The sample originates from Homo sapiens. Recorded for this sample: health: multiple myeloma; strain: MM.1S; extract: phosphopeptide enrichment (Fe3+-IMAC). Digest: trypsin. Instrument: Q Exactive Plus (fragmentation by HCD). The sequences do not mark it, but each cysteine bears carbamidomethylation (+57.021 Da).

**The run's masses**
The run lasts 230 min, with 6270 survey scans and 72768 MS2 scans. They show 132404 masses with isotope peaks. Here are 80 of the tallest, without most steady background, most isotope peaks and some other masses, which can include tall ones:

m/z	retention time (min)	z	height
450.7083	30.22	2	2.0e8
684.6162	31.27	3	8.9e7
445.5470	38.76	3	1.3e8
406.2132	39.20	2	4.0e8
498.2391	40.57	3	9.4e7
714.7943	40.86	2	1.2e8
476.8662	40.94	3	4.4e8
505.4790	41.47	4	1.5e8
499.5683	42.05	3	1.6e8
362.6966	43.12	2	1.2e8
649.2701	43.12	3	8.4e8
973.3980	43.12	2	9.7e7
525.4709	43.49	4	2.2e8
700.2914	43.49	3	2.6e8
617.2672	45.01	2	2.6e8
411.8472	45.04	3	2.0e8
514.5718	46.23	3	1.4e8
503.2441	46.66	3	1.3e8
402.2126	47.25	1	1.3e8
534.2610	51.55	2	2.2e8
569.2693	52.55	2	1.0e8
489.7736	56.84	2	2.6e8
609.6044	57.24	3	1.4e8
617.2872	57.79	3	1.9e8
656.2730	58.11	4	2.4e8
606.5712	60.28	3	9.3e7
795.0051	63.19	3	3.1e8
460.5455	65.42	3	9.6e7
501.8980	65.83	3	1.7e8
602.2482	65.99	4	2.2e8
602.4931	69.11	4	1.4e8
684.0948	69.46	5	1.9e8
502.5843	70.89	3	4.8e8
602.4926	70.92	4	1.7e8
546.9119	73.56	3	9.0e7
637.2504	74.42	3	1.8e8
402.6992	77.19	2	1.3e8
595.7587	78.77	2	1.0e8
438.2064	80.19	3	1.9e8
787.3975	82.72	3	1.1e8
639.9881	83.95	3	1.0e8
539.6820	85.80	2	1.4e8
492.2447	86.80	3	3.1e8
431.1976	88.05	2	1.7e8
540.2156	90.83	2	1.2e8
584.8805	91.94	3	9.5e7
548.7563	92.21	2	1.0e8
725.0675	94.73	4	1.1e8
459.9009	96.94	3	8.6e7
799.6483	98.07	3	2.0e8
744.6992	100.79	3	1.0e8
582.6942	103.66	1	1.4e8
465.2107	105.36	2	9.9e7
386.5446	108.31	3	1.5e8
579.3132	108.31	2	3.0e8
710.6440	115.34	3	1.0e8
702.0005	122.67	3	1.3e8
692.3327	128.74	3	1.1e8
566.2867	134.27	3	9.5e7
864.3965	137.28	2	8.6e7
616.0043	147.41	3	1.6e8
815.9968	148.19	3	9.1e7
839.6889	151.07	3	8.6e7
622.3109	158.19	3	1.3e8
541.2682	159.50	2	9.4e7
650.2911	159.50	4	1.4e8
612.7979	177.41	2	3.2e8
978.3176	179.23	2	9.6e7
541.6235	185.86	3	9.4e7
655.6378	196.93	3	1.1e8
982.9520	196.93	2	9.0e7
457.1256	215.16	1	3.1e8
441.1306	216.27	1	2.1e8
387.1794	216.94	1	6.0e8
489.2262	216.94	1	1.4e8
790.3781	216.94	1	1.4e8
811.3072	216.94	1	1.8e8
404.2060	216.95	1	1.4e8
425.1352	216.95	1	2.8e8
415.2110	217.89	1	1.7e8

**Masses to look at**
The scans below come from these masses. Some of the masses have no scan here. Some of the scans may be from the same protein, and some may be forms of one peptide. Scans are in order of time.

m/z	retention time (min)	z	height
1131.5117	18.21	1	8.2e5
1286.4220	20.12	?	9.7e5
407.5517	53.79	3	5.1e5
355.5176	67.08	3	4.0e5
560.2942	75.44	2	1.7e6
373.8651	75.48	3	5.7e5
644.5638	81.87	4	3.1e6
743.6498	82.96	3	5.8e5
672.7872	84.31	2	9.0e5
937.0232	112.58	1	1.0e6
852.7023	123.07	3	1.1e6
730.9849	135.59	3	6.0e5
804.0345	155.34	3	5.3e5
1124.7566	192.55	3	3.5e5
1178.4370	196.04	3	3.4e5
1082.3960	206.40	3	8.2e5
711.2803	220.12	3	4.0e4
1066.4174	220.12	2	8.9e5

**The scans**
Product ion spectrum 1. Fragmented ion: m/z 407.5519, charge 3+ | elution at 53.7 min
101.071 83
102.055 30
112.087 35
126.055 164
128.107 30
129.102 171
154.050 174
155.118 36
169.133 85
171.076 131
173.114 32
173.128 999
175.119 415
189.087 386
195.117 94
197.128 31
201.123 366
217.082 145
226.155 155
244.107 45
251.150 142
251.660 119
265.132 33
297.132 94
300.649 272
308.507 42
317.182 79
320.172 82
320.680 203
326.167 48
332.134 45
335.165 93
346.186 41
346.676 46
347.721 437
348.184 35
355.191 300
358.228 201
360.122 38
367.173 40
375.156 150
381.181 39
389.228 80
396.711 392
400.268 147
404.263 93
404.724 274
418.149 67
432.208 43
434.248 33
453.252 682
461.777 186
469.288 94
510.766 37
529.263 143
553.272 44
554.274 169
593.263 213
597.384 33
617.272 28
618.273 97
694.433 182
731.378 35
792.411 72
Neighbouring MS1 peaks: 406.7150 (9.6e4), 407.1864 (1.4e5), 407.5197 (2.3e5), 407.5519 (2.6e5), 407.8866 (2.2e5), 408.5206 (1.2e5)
Suggested sequence: TVDLPKS(ph)PKR
ID confidence: 99%
Source protein: Protein THEMIS (THEMIS, Q8N1K5)
Peak assignments:
112.09	Imm-R-NH3
173.13	a2
175.12	y1
201.12	b2
226.16	internal-PK
347.72	y6-H3PO4++
348.18	y5++
396.71	y6++
400.27	y3
404.26	y7-H3PO4++
453.25	y7++
461.78	y8-H3PO4++
469.29	y4-H3PO4
510.77	y8++
597.38	y5-H3PO4
694.43	y6-H3PO4
792.41	y6

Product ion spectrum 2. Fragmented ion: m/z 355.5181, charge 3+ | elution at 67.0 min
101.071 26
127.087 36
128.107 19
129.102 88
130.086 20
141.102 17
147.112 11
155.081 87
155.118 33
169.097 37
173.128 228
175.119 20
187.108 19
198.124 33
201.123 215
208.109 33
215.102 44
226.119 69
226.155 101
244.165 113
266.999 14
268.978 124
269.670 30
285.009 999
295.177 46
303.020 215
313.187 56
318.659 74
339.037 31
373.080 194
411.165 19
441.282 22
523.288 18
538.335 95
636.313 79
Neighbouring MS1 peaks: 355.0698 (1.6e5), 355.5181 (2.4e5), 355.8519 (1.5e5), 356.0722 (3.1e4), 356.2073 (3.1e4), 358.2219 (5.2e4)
Relative to scan 1, the neutral mass is about 156.10 Da lighter. Recurring here: that scan's b2. Shifted by that mass, divided by the ion's charge: that scan's y3 to 244.17 (y2 here), y6 to 636.31 (y5 here), y6++ to 318.66 (y5++ here).
Suggested sequence: TVDLPKS(ph)PK
ID confidence: 99%
Source protein: Protein THEMIS (THEMIS, Q8N1K5)
Peak assignments:
129.10	y1-H2O
130.09	y1-NH3
147.11	y1
173.13	a2
201.12	b2
226.16	y2-H2O
244.17	y2
269.67	y5-H3PO4++
313.19	y3-H3PO4
318.66	y5++
411.17	y3
441.28	y4-H3PO4
538.34	y5-H3PO4
636.31	y5

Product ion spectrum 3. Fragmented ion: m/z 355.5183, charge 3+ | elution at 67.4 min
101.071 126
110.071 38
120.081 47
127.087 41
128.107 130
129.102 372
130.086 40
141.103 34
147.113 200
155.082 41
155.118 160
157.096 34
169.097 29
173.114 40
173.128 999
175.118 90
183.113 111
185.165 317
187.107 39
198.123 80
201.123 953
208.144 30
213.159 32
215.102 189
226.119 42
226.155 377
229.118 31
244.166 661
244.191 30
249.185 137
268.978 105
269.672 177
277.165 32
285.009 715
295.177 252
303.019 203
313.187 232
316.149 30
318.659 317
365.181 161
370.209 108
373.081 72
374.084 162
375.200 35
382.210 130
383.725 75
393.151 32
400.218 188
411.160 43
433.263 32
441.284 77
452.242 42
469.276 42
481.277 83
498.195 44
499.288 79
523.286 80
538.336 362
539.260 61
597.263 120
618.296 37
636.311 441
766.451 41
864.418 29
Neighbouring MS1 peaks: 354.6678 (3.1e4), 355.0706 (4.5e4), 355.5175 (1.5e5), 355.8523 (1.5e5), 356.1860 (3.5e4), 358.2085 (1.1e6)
Same precursor as scan 2 and at about the same time. The peaks in common include that scan's b2, y1, y2, y3, y5 and y5++.
Suggested sequence: TVDLPKS(ph)PK
ID confidence: 99%
Source protein: Protein THEMIS (THEMIS, Q8N1K5)
Peak assignments:
129.10	y1-H2O
130.09	y1-NH3
147.11	y1
157.10	y3-H3PO4++
173.13	a2
183.11	b2-H2O
187.11	internal-VD-CO
201.12	b2
215.10	internal-VD
226.16	y2-H2O
229.12	internal-DL
244.17	y2
269.67	y5-H3PO4++
313.19	y3-H3PO4
316.15	b3
318.66	y5++
375.20	y6++
383.73	y7-H3PO4++
393.15	y3-H2O
411.16	y3
433.26	y8-H3PO4++
441.28	y4-H3PO4
538.34	y5-H3PO4
539.26	y4
618.30	y5-H2O
636.31	y5
766.45	y7-H3PO4
864.42	y7

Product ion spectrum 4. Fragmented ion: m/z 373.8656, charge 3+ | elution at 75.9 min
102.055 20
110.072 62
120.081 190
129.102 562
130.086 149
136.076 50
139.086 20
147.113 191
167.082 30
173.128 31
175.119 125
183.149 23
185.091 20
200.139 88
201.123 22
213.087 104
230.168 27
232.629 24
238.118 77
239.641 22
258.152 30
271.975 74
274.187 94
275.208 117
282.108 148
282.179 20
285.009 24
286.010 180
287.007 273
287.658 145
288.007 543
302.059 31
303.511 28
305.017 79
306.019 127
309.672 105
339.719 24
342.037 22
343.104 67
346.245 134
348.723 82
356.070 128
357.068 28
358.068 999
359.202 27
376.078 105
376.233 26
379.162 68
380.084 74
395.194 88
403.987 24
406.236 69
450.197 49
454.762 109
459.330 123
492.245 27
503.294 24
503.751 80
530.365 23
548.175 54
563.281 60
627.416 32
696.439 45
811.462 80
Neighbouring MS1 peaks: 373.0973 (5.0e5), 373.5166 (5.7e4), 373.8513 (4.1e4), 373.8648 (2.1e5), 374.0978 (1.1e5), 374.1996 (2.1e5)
Suggested sequence: LPDS(ph)PALAKK
ID confidence: 99%
Source protein: Stromal interaction molecule 1 (STIM1, Q13586)
Peak assignments:
129.10	y1-H2O
130.09	y1-NH3
147.11	y1
183.15	a2
230.17	y4++
275.21	y2
282.18	internal-PAL
346.25	y3
348.72	y7-H3PO4++
380.08	internal-PDS(ph)
395.19	b4-H3PO4
406.24	y8-H3PO4++
454.76	y9-H3PO4++
459.33	y4
492.25	b5-H3PO4
503.75	y9++
530.37	y5
548.18	internal-PDS(ph)PA
563.28	b6-H3PO4
627.42	y6
696.44	y7-H3PO4
811.46	y8-H3PO4

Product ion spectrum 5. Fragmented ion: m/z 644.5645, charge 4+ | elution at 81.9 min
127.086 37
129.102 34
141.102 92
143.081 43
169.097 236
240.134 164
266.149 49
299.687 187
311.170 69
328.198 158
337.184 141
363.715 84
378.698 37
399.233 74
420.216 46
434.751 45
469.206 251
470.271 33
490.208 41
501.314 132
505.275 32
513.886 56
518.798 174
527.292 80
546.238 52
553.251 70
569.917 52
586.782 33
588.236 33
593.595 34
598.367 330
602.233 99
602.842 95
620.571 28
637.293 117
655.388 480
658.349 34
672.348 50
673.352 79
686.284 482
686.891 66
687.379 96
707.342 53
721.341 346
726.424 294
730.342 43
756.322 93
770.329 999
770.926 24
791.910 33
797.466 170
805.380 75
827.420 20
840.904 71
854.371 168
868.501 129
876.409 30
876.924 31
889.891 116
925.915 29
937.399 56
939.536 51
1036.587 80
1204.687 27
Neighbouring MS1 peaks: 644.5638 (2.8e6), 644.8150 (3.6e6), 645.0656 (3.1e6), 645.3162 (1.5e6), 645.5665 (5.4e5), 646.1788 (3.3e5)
Suggested sequence: no confident match

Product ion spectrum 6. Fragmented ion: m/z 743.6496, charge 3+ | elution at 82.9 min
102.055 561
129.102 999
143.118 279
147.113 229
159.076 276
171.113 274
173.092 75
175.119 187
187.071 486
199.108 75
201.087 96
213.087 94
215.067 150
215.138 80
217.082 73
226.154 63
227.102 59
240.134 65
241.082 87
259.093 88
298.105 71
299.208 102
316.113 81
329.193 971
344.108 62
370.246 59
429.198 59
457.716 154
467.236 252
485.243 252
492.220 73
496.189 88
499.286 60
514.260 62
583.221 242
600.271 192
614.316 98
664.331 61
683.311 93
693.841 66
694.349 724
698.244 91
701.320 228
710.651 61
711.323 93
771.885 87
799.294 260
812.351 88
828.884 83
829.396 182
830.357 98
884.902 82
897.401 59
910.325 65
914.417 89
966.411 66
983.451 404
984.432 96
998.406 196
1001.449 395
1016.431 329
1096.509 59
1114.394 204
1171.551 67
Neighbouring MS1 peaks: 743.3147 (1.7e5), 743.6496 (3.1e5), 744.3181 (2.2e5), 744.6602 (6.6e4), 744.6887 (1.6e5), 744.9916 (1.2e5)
Suggested sequence: KAVAEEDNGSIGEETDSS(ph)PGR as its M+1 isotope
ID confidence: 95%
Source protein: Stromal interaction molecule 1 (STIM1, Q13586)
Peak assignments:
102.06	Imm-E
143.12	internal-AV-CO
159.08	internal-GE-CO
171.11	internal-AV
173.09	internal-AE-CO
175.12	y1
187.07	internal-GE
201.09	internal-AE
217.08	internal-TD
241.08	internal-EE-H2O
259.09	internal-EE
299.21	b3
316.11	internal-GEE
329.19	y3
370.25	b4
429.20	b8++
457.72	b9++
485.24	y5-H3PO4
492.22	b10-H2O++
496.19	y4
499.29	b5
583.22	y5
600.27	y6-H3PO4
698.24	y6
701.32	y7-H3PO4
710.65	precursor-H3PO4+++
799.29	y7
830.36	y8-H3PO4
897.40	b9-NH3
910.33	y8-H2O
914.42	b9
983.45	b10-H2O
984.43	b10-NH3
1001.45	b10
1016.43	y10-H3PO4
1096.51	b11-H2O
1114.39	y10
1171.55	b12

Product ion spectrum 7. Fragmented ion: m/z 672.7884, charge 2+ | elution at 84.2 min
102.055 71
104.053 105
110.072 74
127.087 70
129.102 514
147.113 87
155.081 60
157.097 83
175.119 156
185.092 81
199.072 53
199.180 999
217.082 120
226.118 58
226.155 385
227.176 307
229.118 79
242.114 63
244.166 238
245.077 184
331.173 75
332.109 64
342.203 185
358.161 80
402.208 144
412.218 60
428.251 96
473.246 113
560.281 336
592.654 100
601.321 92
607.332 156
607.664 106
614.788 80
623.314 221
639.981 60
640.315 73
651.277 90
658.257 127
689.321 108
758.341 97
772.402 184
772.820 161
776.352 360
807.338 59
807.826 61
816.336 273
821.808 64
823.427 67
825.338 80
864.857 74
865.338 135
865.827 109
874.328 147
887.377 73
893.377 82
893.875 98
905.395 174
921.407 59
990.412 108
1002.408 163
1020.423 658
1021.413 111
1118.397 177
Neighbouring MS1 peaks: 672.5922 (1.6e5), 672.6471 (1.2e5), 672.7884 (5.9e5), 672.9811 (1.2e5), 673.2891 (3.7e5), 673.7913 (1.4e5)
Suggested sequence: LLDESESAASS(ph)R
ID confidence: 60%
Other possibilities: LLDESESAAS(ph)SR (confidence 35%)
Source protein: Mesoderm induction early response protein 1 (MIER1, Q8N108)
Peak assignments under the best match:
102.06	Imm-E
175.12	y1
199.07	internal-ES-H2O
199.18	a2
217.08	internal-ES
227.18	b2
229.12	internal-LD
245.08	internal-DE
331.17	y3-H3PO4
332.11	internal-DES
342.20	b3
358.16	internal-LDE
402.21	y4-H3PO4
473.25	y5-H3PO4
560.28	y6-H3PO4
658.26	y6
689.32	y7-H3PO4
776.35	y8-H3PO4
874.33	y8
905.40	y9-H3PO4
1020.42	y10-H3PO4
1118.40	y10

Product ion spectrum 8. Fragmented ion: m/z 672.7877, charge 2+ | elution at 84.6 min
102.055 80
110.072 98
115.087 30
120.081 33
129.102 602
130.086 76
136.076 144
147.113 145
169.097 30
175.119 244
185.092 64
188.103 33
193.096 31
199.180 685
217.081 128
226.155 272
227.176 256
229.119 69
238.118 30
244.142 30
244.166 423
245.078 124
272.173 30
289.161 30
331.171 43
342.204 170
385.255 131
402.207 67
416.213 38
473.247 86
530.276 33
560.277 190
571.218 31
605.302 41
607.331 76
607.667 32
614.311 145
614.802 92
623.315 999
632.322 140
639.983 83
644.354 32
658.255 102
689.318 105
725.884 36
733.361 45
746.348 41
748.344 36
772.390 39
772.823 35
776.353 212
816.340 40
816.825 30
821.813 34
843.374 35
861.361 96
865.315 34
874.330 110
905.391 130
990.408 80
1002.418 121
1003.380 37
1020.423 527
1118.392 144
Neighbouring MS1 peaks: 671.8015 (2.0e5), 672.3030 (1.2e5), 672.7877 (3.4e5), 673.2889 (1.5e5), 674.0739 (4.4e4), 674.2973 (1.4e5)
Suggested sequence: LLDESESAASS(ph)R
ID confidence: 80%
Other possibilities: LLDESESAAS(ph)SR (confidence 15%)
Source protein: Mesoderm induction early response protein 1 (MIER1, Q8N108)
Peak assignments under the best match:
102.06	Imm-E
175.12	y1
199.18	a2
227.18	b2
244.14	y2-H3PO4
331.17	y3-H3PO4
342.20	b3
402.21	y4-H3PO4
473.25	y5-H3PO4
560.28	y6-H3PO4
571.22	y5
658.26	y6
689.32	y7-H3PO4
776.35	y8-H3PO4
874.33	y8
905.39	y9-H3PO4
1003.38	y9
1020.42	y10-H3PO4
1118.39	y10

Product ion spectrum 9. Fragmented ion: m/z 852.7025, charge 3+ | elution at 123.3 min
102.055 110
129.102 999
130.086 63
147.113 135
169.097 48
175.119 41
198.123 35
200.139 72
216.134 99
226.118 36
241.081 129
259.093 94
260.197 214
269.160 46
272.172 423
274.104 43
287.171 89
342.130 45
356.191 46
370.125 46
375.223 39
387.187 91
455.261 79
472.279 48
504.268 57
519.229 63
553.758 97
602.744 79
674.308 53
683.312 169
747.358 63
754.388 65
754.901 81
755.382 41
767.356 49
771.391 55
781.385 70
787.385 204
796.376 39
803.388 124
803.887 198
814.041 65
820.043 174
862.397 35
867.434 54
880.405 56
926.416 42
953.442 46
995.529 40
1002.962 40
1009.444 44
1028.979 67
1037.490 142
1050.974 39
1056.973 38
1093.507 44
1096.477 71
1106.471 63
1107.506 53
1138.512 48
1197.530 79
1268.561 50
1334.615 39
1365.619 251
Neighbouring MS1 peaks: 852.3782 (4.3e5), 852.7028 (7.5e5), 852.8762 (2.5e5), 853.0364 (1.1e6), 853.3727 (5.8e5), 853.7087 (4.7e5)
Suggested sequence: ASKS(ph)VS(ph)NGTAKPATSENFDEDLK
ID confidence: 55%
Other possibilities: ASKS(ph)VSNGT(ph)AKPATSENFDEDLK (confidence 20%); AS(ph)KSVS(ph)NGTAKPATSENFDEDLK (confidence 15%); AS(ph)KSVSNGT(ph)AKPATSENFDEDLK (confidence 5%)
Source protein: Transmembrane protein 87B (TMEM87B, Q96K49)
Peak assignments under the best match:
102.06	Imm-E
129.10	y1-H2O
130.09	y1-NH3
147.11	y1
260.20	y2
269.16	b3-H2O
287.17	b3
356.19	b4-H3PO4
375.22	y3
455.26	b5-H3PO4
504.27	y4
674.31	y12-H2O++
683.31	y12++
747.36	y13++
820.04	precursor-H3PO4+++
862.40	y7-H2O
880.41	y7
953.44	y18-H3PO4++
1009.44	y8
1093.51	b11-H3PO4
1096.48	y9
1197.53	y10
1268.56	y11
1365.62	y12

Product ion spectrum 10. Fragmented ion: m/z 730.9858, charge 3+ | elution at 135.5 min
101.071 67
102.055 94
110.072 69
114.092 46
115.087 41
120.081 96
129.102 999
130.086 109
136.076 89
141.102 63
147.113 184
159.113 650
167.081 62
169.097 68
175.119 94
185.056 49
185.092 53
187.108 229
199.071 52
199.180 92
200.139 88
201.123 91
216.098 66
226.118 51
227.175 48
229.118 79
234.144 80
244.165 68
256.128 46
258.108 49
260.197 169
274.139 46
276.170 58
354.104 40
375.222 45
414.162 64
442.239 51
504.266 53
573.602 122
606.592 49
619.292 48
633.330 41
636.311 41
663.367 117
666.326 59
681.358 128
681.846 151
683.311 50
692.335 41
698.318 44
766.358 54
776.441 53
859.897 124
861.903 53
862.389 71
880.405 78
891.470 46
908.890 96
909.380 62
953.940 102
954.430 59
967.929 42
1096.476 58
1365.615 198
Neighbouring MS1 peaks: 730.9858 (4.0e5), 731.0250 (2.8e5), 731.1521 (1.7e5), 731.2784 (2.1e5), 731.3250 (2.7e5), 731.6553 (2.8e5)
Suggested sequence: SVS(ph)N(deam)GTAKPATSENFDEDLK
ID confidence: 90%
Source protein: Transmembrane protein 87B (TMEM87B, Q96K49)
Peak assignments:
102.06	Imm-E
120.08	Imm-F
129.10	y1-H2O
130.09	y1-NH3
147.11	y1
159.11	a2
169.10	b2-H2O
187.11	b2
256.13	b3-H3PO4
260.20	y2
354.10	b3
375.22	y3
504.27	y4
619.29	y5
683.31	y12++
698.32	precursor-H3PO4+++
766.36	y6
861.90	y16++
862.39	y7-H2O
880.41	y7
953.94	y18-H3PO4++
1096.48	y9
1365.62	y12

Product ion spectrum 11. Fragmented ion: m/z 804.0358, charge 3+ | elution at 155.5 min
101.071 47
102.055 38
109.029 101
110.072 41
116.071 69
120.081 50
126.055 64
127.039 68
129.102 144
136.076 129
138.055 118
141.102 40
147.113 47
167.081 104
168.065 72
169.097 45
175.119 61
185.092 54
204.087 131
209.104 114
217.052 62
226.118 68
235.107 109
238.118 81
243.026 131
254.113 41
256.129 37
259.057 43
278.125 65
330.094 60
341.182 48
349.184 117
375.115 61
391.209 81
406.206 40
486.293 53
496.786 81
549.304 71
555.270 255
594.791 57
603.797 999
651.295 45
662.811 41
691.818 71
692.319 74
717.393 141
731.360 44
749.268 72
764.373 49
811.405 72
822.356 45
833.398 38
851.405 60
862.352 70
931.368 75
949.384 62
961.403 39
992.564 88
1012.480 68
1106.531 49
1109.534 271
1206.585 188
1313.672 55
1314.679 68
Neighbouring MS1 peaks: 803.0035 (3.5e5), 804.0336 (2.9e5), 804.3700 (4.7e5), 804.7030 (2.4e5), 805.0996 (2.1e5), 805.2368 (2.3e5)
Suggested sequence: AHS(ph)LMELSPSAPPGGSPHLDSSR
ID confidence: 99%
Source protein: Stromal interaction molecule 1 (STIM1, Q13586)
Peak assignments:
102.06	Imm-E
110.07	Imm-H
141.10	internal-AP-CO
167.08	internal-SP-H2O
169.10	internal-AP
175.12	y1
185.09	internal-SP
209.10	b2
238.12	internal-PSA-H2O
256.13	internal-PSA
278.13	b3-H3PO4
349.18	y3
391.21	b4-H3PO4
406.21	y7++
555.27	y11++
594.79	y12-H2O++
603.80	y12++
731.36	y15++
749.27	b6
764.37	b7-H3PO4
811.41	y7
851.41	b8-H3PO4
862.35	b7
931.37	b8-H2O
949.38	b8
1012.48	y10
1106.53	b11-H3PO4
1109.53	y11
1206.59	y12

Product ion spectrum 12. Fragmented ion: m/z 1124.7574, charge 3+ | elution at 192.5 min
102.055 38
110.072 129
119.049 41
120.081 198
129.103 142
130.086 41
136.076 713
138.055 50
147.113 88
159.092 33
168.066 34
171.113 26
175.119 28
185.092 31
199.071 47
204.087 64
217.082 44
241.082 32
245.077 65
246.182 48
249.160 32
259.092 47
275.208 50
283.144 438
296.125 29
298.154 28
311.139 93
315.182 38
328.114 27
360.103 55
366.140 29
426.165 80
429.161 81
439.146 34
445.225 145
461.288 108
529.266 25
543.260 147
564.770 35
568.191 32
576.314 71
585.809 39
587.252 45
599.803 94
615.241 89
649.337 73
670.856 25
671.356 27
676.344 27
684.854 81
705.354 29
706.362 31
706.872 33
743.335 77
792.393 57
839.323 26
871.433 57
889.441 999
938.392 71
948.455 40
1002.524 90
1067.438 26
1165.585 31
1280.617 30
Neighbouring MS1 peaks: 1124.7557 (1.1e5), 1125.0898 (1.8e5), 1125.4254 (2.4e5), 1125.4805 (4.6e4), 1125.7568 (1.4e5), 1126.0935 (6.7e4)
Suggested sequence: YFDTNS(ph)EVEEES(ph)EEDEDYIPSEDWKK
ID confidence: 65%
Other possibilities: YFDT(ph)NSEVEEES(ph)EEDEDYIPSEDWKK (confidence 30%)
Source protein: Mesoderm induction early response protein 1 (MIER1, Q8N108)
Peak assignments under the best match:
102.06	Imm-E
120.08	Imm-F
129.10	y1-H2O
130.09	y1-NH3
136.08	Imm-Y
147.11	y1
159.09	Imm-W
185.09	internal-PS
199.07	internal-DT-H2O
217.08	internal-DT
241.08	internal-EE-H2O
245.08	internal-ED
259.09	internal-EE
275.21	y2
283.14	a2
311.14	b2
315.18	internal-WK
360.10	internal-DED
426.17	b3
429.16	internal-PSED
445.23	y7++
461.29	y3
576.31	y4
615.24	internal-PSEDW
705.35	y5
743.34	internal-PSEDWK
792.39	y6
839.32	b7-H3PO4
871.43	y7-H2O
889.44	y7
938.39	b8-H3PO4
1002.52	y8
1067.44	b9-H3PO4
1165.59	y9
1280.62	y10

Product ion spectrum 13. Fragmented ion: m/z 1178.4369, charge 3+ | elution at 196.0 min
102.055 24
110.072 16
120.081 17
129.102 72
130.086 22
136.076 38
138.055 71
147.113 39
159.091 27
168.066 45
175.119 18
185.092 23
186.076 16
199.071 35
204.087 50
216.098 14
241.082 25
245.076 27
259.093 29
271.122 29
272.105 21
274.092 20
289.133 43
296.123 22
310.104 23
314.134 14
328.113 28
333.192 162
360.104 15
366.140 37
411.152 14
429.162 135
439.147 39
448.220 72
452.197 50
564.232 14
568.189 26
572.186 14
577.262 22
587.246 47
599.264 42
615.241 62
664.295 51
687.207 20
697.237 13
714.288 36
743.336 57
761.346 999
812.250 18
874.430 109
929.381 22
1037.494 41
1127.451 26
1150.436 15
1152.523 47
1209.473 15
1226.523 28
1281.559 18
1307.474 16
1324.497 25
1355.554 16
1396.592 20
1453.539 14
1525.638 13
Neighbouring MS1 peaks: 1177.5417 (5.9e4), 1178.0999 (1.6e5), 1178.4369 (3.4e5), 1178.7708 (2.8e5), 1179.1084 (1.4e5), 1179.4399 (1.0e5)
Suggested sequence: CKYFDTNS(ph)EVEEES(ph)EEDEDYIPSEDWK as its M+1 isotope
ID confidence: 95%
Source protein: Mesoderm induction early response protein 1 (MIER1, Q8N108)
Peak assignments:
102.06	Imm-E
120.08	Imm-F
129.10	y1-H2O
130.09	y1-NH3
136.08	Imm-Y
147.11	y1
159.09	Imm-W
185.09	internal-PS
216.10	y3-NH3++
241.08	internal-EE-H2O
245.08	internal-ED
259.09	internal-EE
271.12	b2-H2O
272.11	b2-NH3
289.13	b2
296.12	internal-PSE-H2O
314.13	internal-PSE
333.19	y2
360.10	internal-DED
429.16	internal-PSED
448.22	y3
452.20	b3
564.23	b9-H3PO4++
577.26	y4
599.26	b4
615.24	internal-PSEDW
664.30	y5
714.29	b5
743.34	y6-H2O
761.35	y6
874.43	y7
929.38	b7
1037.49	y8
1127.45	b9-H3PO4
1152.52	y9
1226.52	b10-H3PO4
1281.56	y10
1307.47	b10-NH3
1324.50	b10
1355.55	b11-H3PO4
1396.59	y11
1453.54	b11
1525.64	y12

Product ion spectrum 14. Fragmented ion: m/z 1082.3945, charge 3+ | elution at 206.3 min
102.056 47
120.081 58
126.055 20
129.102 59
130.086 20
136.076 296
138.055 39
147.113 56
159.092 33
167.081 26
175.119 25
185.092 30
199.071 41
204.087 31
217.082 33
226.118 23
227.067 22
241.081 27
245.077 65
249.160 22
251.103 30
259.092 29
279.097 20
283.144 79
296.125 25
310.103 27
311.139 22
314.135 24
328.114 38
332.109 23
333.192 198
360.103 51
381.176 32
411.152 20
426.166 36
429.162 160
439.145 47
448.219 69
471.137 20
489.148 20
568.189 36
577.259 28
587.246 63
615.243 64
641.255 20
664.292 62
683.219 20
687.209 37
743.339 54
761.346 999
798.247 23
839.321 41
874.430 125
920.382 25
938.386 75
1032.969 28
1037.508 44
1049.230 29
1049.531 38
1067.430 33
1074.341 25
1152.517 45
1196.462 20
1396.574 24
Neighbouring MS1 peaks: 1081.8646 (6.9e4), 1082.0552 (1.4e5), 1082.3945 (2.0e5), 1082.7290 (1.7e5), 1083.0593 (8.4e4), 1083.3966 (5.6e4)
Suggested sequence: YFDTNS(ph)EVEEES(ph)EEDEDYIPSEDWK as its M+1 isotope
ID confidence: 95%
Other possibilities: YFDT(ph)NSEVEEES(ph)EEDEDYIPSEDWK as its M+1 isotope (confidence 5%)
Source protein: Mesoderm induction early response protein 1 (MIER1, Q8N108)
Peak assignments under the best match:
102.06	Imm-E
120.08	Imm-F
129.10	y1-H2O
130.09	y1-NH3
136.08	Imm-Y
147.11	y1
159.09	Imm-W
167.08	internal-PS-H2O
185.09	internal-PS
199.07	internal-DT-H2O
217.08	internal-DT
227.07	internal-ED-H2O
241.08	internal-EE-H2O
245.08	internal-ED
251.10	internal-DY-CO
259.09	internal-EE
279.10	internal-DY
283.14	a2
296.13	internal-PSE-H2O
311.14	b2
314.14	internal-PSE
332.11	internal-SED
333.19	y2
360.10	internal-DED
381.18	y6++
426.17	b3
429.16	internal-PSED
448.22	y3
489.15	internal-EDED
577.26	y4
615.24	internal-PSEDW
641.26	b5
664.29	y5
743.34	y6-H2O
761.35	y6
839.32	b7-H3PO4
874.43	y7
938.39	b8-H3PO4
1067.43	b9-H3PO4
1152.52	y9
1196.46	b10-H3PO4

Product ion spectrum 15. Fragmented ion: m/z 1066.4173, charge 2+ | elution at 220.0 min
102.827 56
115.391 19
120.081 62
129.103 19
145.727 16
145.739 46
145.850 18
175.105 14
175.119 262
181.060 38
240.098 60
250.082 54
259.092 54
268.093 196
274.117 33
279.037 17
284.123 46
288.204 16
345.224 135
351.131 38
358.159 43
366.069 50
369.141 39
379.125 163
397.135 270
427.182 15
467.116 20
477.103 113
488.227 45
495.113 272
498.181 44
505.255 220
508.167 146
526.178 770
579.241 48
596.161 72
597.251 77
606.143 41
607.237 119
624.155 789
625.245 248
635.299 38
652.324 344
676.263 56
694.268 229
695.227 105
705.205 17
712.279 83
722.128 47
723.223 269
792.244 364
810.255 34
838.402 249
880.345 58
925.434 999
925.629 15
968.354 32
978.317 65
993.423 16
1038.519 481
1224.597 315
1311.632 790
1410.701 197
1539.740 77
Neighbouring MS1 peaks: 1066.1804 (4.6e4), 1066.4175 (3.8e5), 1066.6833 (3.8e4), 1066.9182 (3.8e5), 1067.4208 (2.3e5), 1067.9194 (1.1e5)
Suggested sequence: (ac)-S(ph)S(ph)SEEVSWISWFCGLR
ID confidence: 60%
Other possibilities: (ac)-S(ph)SS(ph)EEVSWISWFCGLR (confidence 25%); (ac)-SS(ph)S(ph)EEVSWISWFCGLR (confidence 15%)
Source protein: Casein kinase II subunit beta (CSNK2B, P67870)
Peak assignments under the best match:
120.08	Imm-F
175.12	y1
259.09	internal-EE
274.12	internal-SW
279.04	b2-H3PO4
288.20	y2
345.22	y3
358.16	internal-EEV
366.07	b3-H3PO4
488.23	y4-NH3
495.11	b4-H3PO4
505.26	y4
624.16	b5-H3PO4
635.30	y5-NH3
652.32	y5
722.13	b5
723.22	b6-H3PO4
810.26	b7-H3PO4
838.40	y6
925.43	y7
1038.52	y8
1224.60	y9
1311.63	y10
1410.70	y11
1539.74	y12

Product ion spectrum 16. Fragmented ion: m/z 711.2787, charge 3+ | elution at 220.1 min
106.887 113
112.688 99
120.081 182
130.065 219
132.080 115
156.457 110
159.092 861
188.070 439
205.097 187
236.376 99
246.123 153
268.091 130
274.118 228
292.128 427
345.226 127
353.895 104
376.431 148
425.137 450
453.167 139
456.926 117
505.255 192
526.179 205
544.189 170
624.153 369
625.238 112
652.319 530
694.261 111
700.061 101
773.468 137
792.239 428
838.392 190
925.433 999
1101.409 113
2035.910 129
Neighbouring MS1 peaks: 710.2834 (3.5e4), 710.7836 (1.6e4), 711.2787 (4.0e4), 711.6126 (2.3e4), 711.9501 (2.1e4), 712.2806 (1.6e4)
Suggested sequence: (ac)-SSS(ph)EEVS(ph)WISWFCGLR
ID confidence: 30%
Other possibilities: (ac)-SS(ph)SEEVS(ph)WISWFCGLR (confidence 25%); (ac)-S(ph)SSEEVS(ph)WISWFCGLR (confidence 20%)
Source protein: Casein kinase II subunit beta (CSNK2B, P67870), if the peptide is right
Peak assignments under the best match:
120.08	Imm-F
159.09	Imm-W
246.12	internal-SW-CO
274.12	internal-SW
345.23	y3
505.26	y4
544.19	b5-H3PO4
624.15	b5-H2O
652.32	y5
838.39	y6
925.43	y7

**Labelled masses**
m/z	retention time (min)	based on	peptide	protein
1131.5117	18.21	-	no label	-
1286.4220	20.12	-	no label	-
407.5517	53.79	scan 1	TVDLPKS(ph)PKR	THEMIS
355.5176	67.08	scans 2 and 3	TVDLPKS(ph)PK	THEMIS
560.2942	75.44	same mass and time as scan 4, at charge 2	LPDS(ph)PALAKK	STIM1
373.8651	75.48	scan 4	LPDS(ph)PALAKK	STIM1
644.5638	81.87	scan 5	no label	-
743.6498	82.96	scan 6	KAVAEEDNGSIGEETDSS(ph)PGR as its M+1 isotope	STIM1
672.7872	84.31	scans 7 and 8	LLDESESAASS(ph)R (site uncertain)	MIER1
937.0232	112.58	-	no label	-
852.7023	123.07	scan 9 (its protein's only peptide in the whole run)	ASKS(ph)VS(ph)NGTAKPATSENFDEDLK (site uncertain)	TMEM87B (rests on one peptide)
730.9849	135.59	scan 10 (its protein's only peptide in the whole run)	SVS(ph)N(deam)GTAKPATSENFDEDLK	TMEM87B (rests on one peptide)
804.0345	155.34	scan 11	AHS(ph)LMELSPSAPPGGSPHLDSSR	STIM1
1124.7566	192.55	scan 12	YFDTNS(ph)EVEEES(ph)EEDEDYIPSEDWKK (site uncertain)	MIER1
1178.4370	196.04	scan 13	CKYFDTNS(ph)EVEEES(ph)EEDEDYIPSEDWK as its M+1 isotope	MIER1
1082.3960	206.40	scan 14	YFDTNS(ph)EVEEES(ph)EEDEDYIPSEDWK as its M+1 isotope (site uncertain)	MIER1
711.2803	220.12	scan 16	(ac)-SSS(ph)EEVS(ph)WISWFCGLR (only a guess)	CSNK2B, if the peptide is right
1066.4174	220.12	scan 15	(ac)-S(ph)S(ph)SEEVSWISWFCGLR (site uncertain)	CSNK2B

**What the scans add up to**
- Scans 1, 2 and 3: 2 peptides of Protein THEMIS (THEMIS, Q8N1K5). These scans cover residues 578-587 of its 641 residues.
- Scans 4, 6 and 11: 3 peptides of Stromal interaction molecule 1 (STIM1, Q13586). These scans cover residues 572-581, 593-615 and 651-671 of its 685 residues.
- Scans 7, 8, 12, 13 and 14: 4 peptides of Mesoderm induction early response protein 1 (MIER1, Q8N108). These scans cover residues 153-180 and 363-374 of its 512 residues.
- Scans 9 and 10: 2 peptides of Transmembrane protein 87B (TMEM87B, Q96K49). These scans cover residues 491-513 of its 555 residues.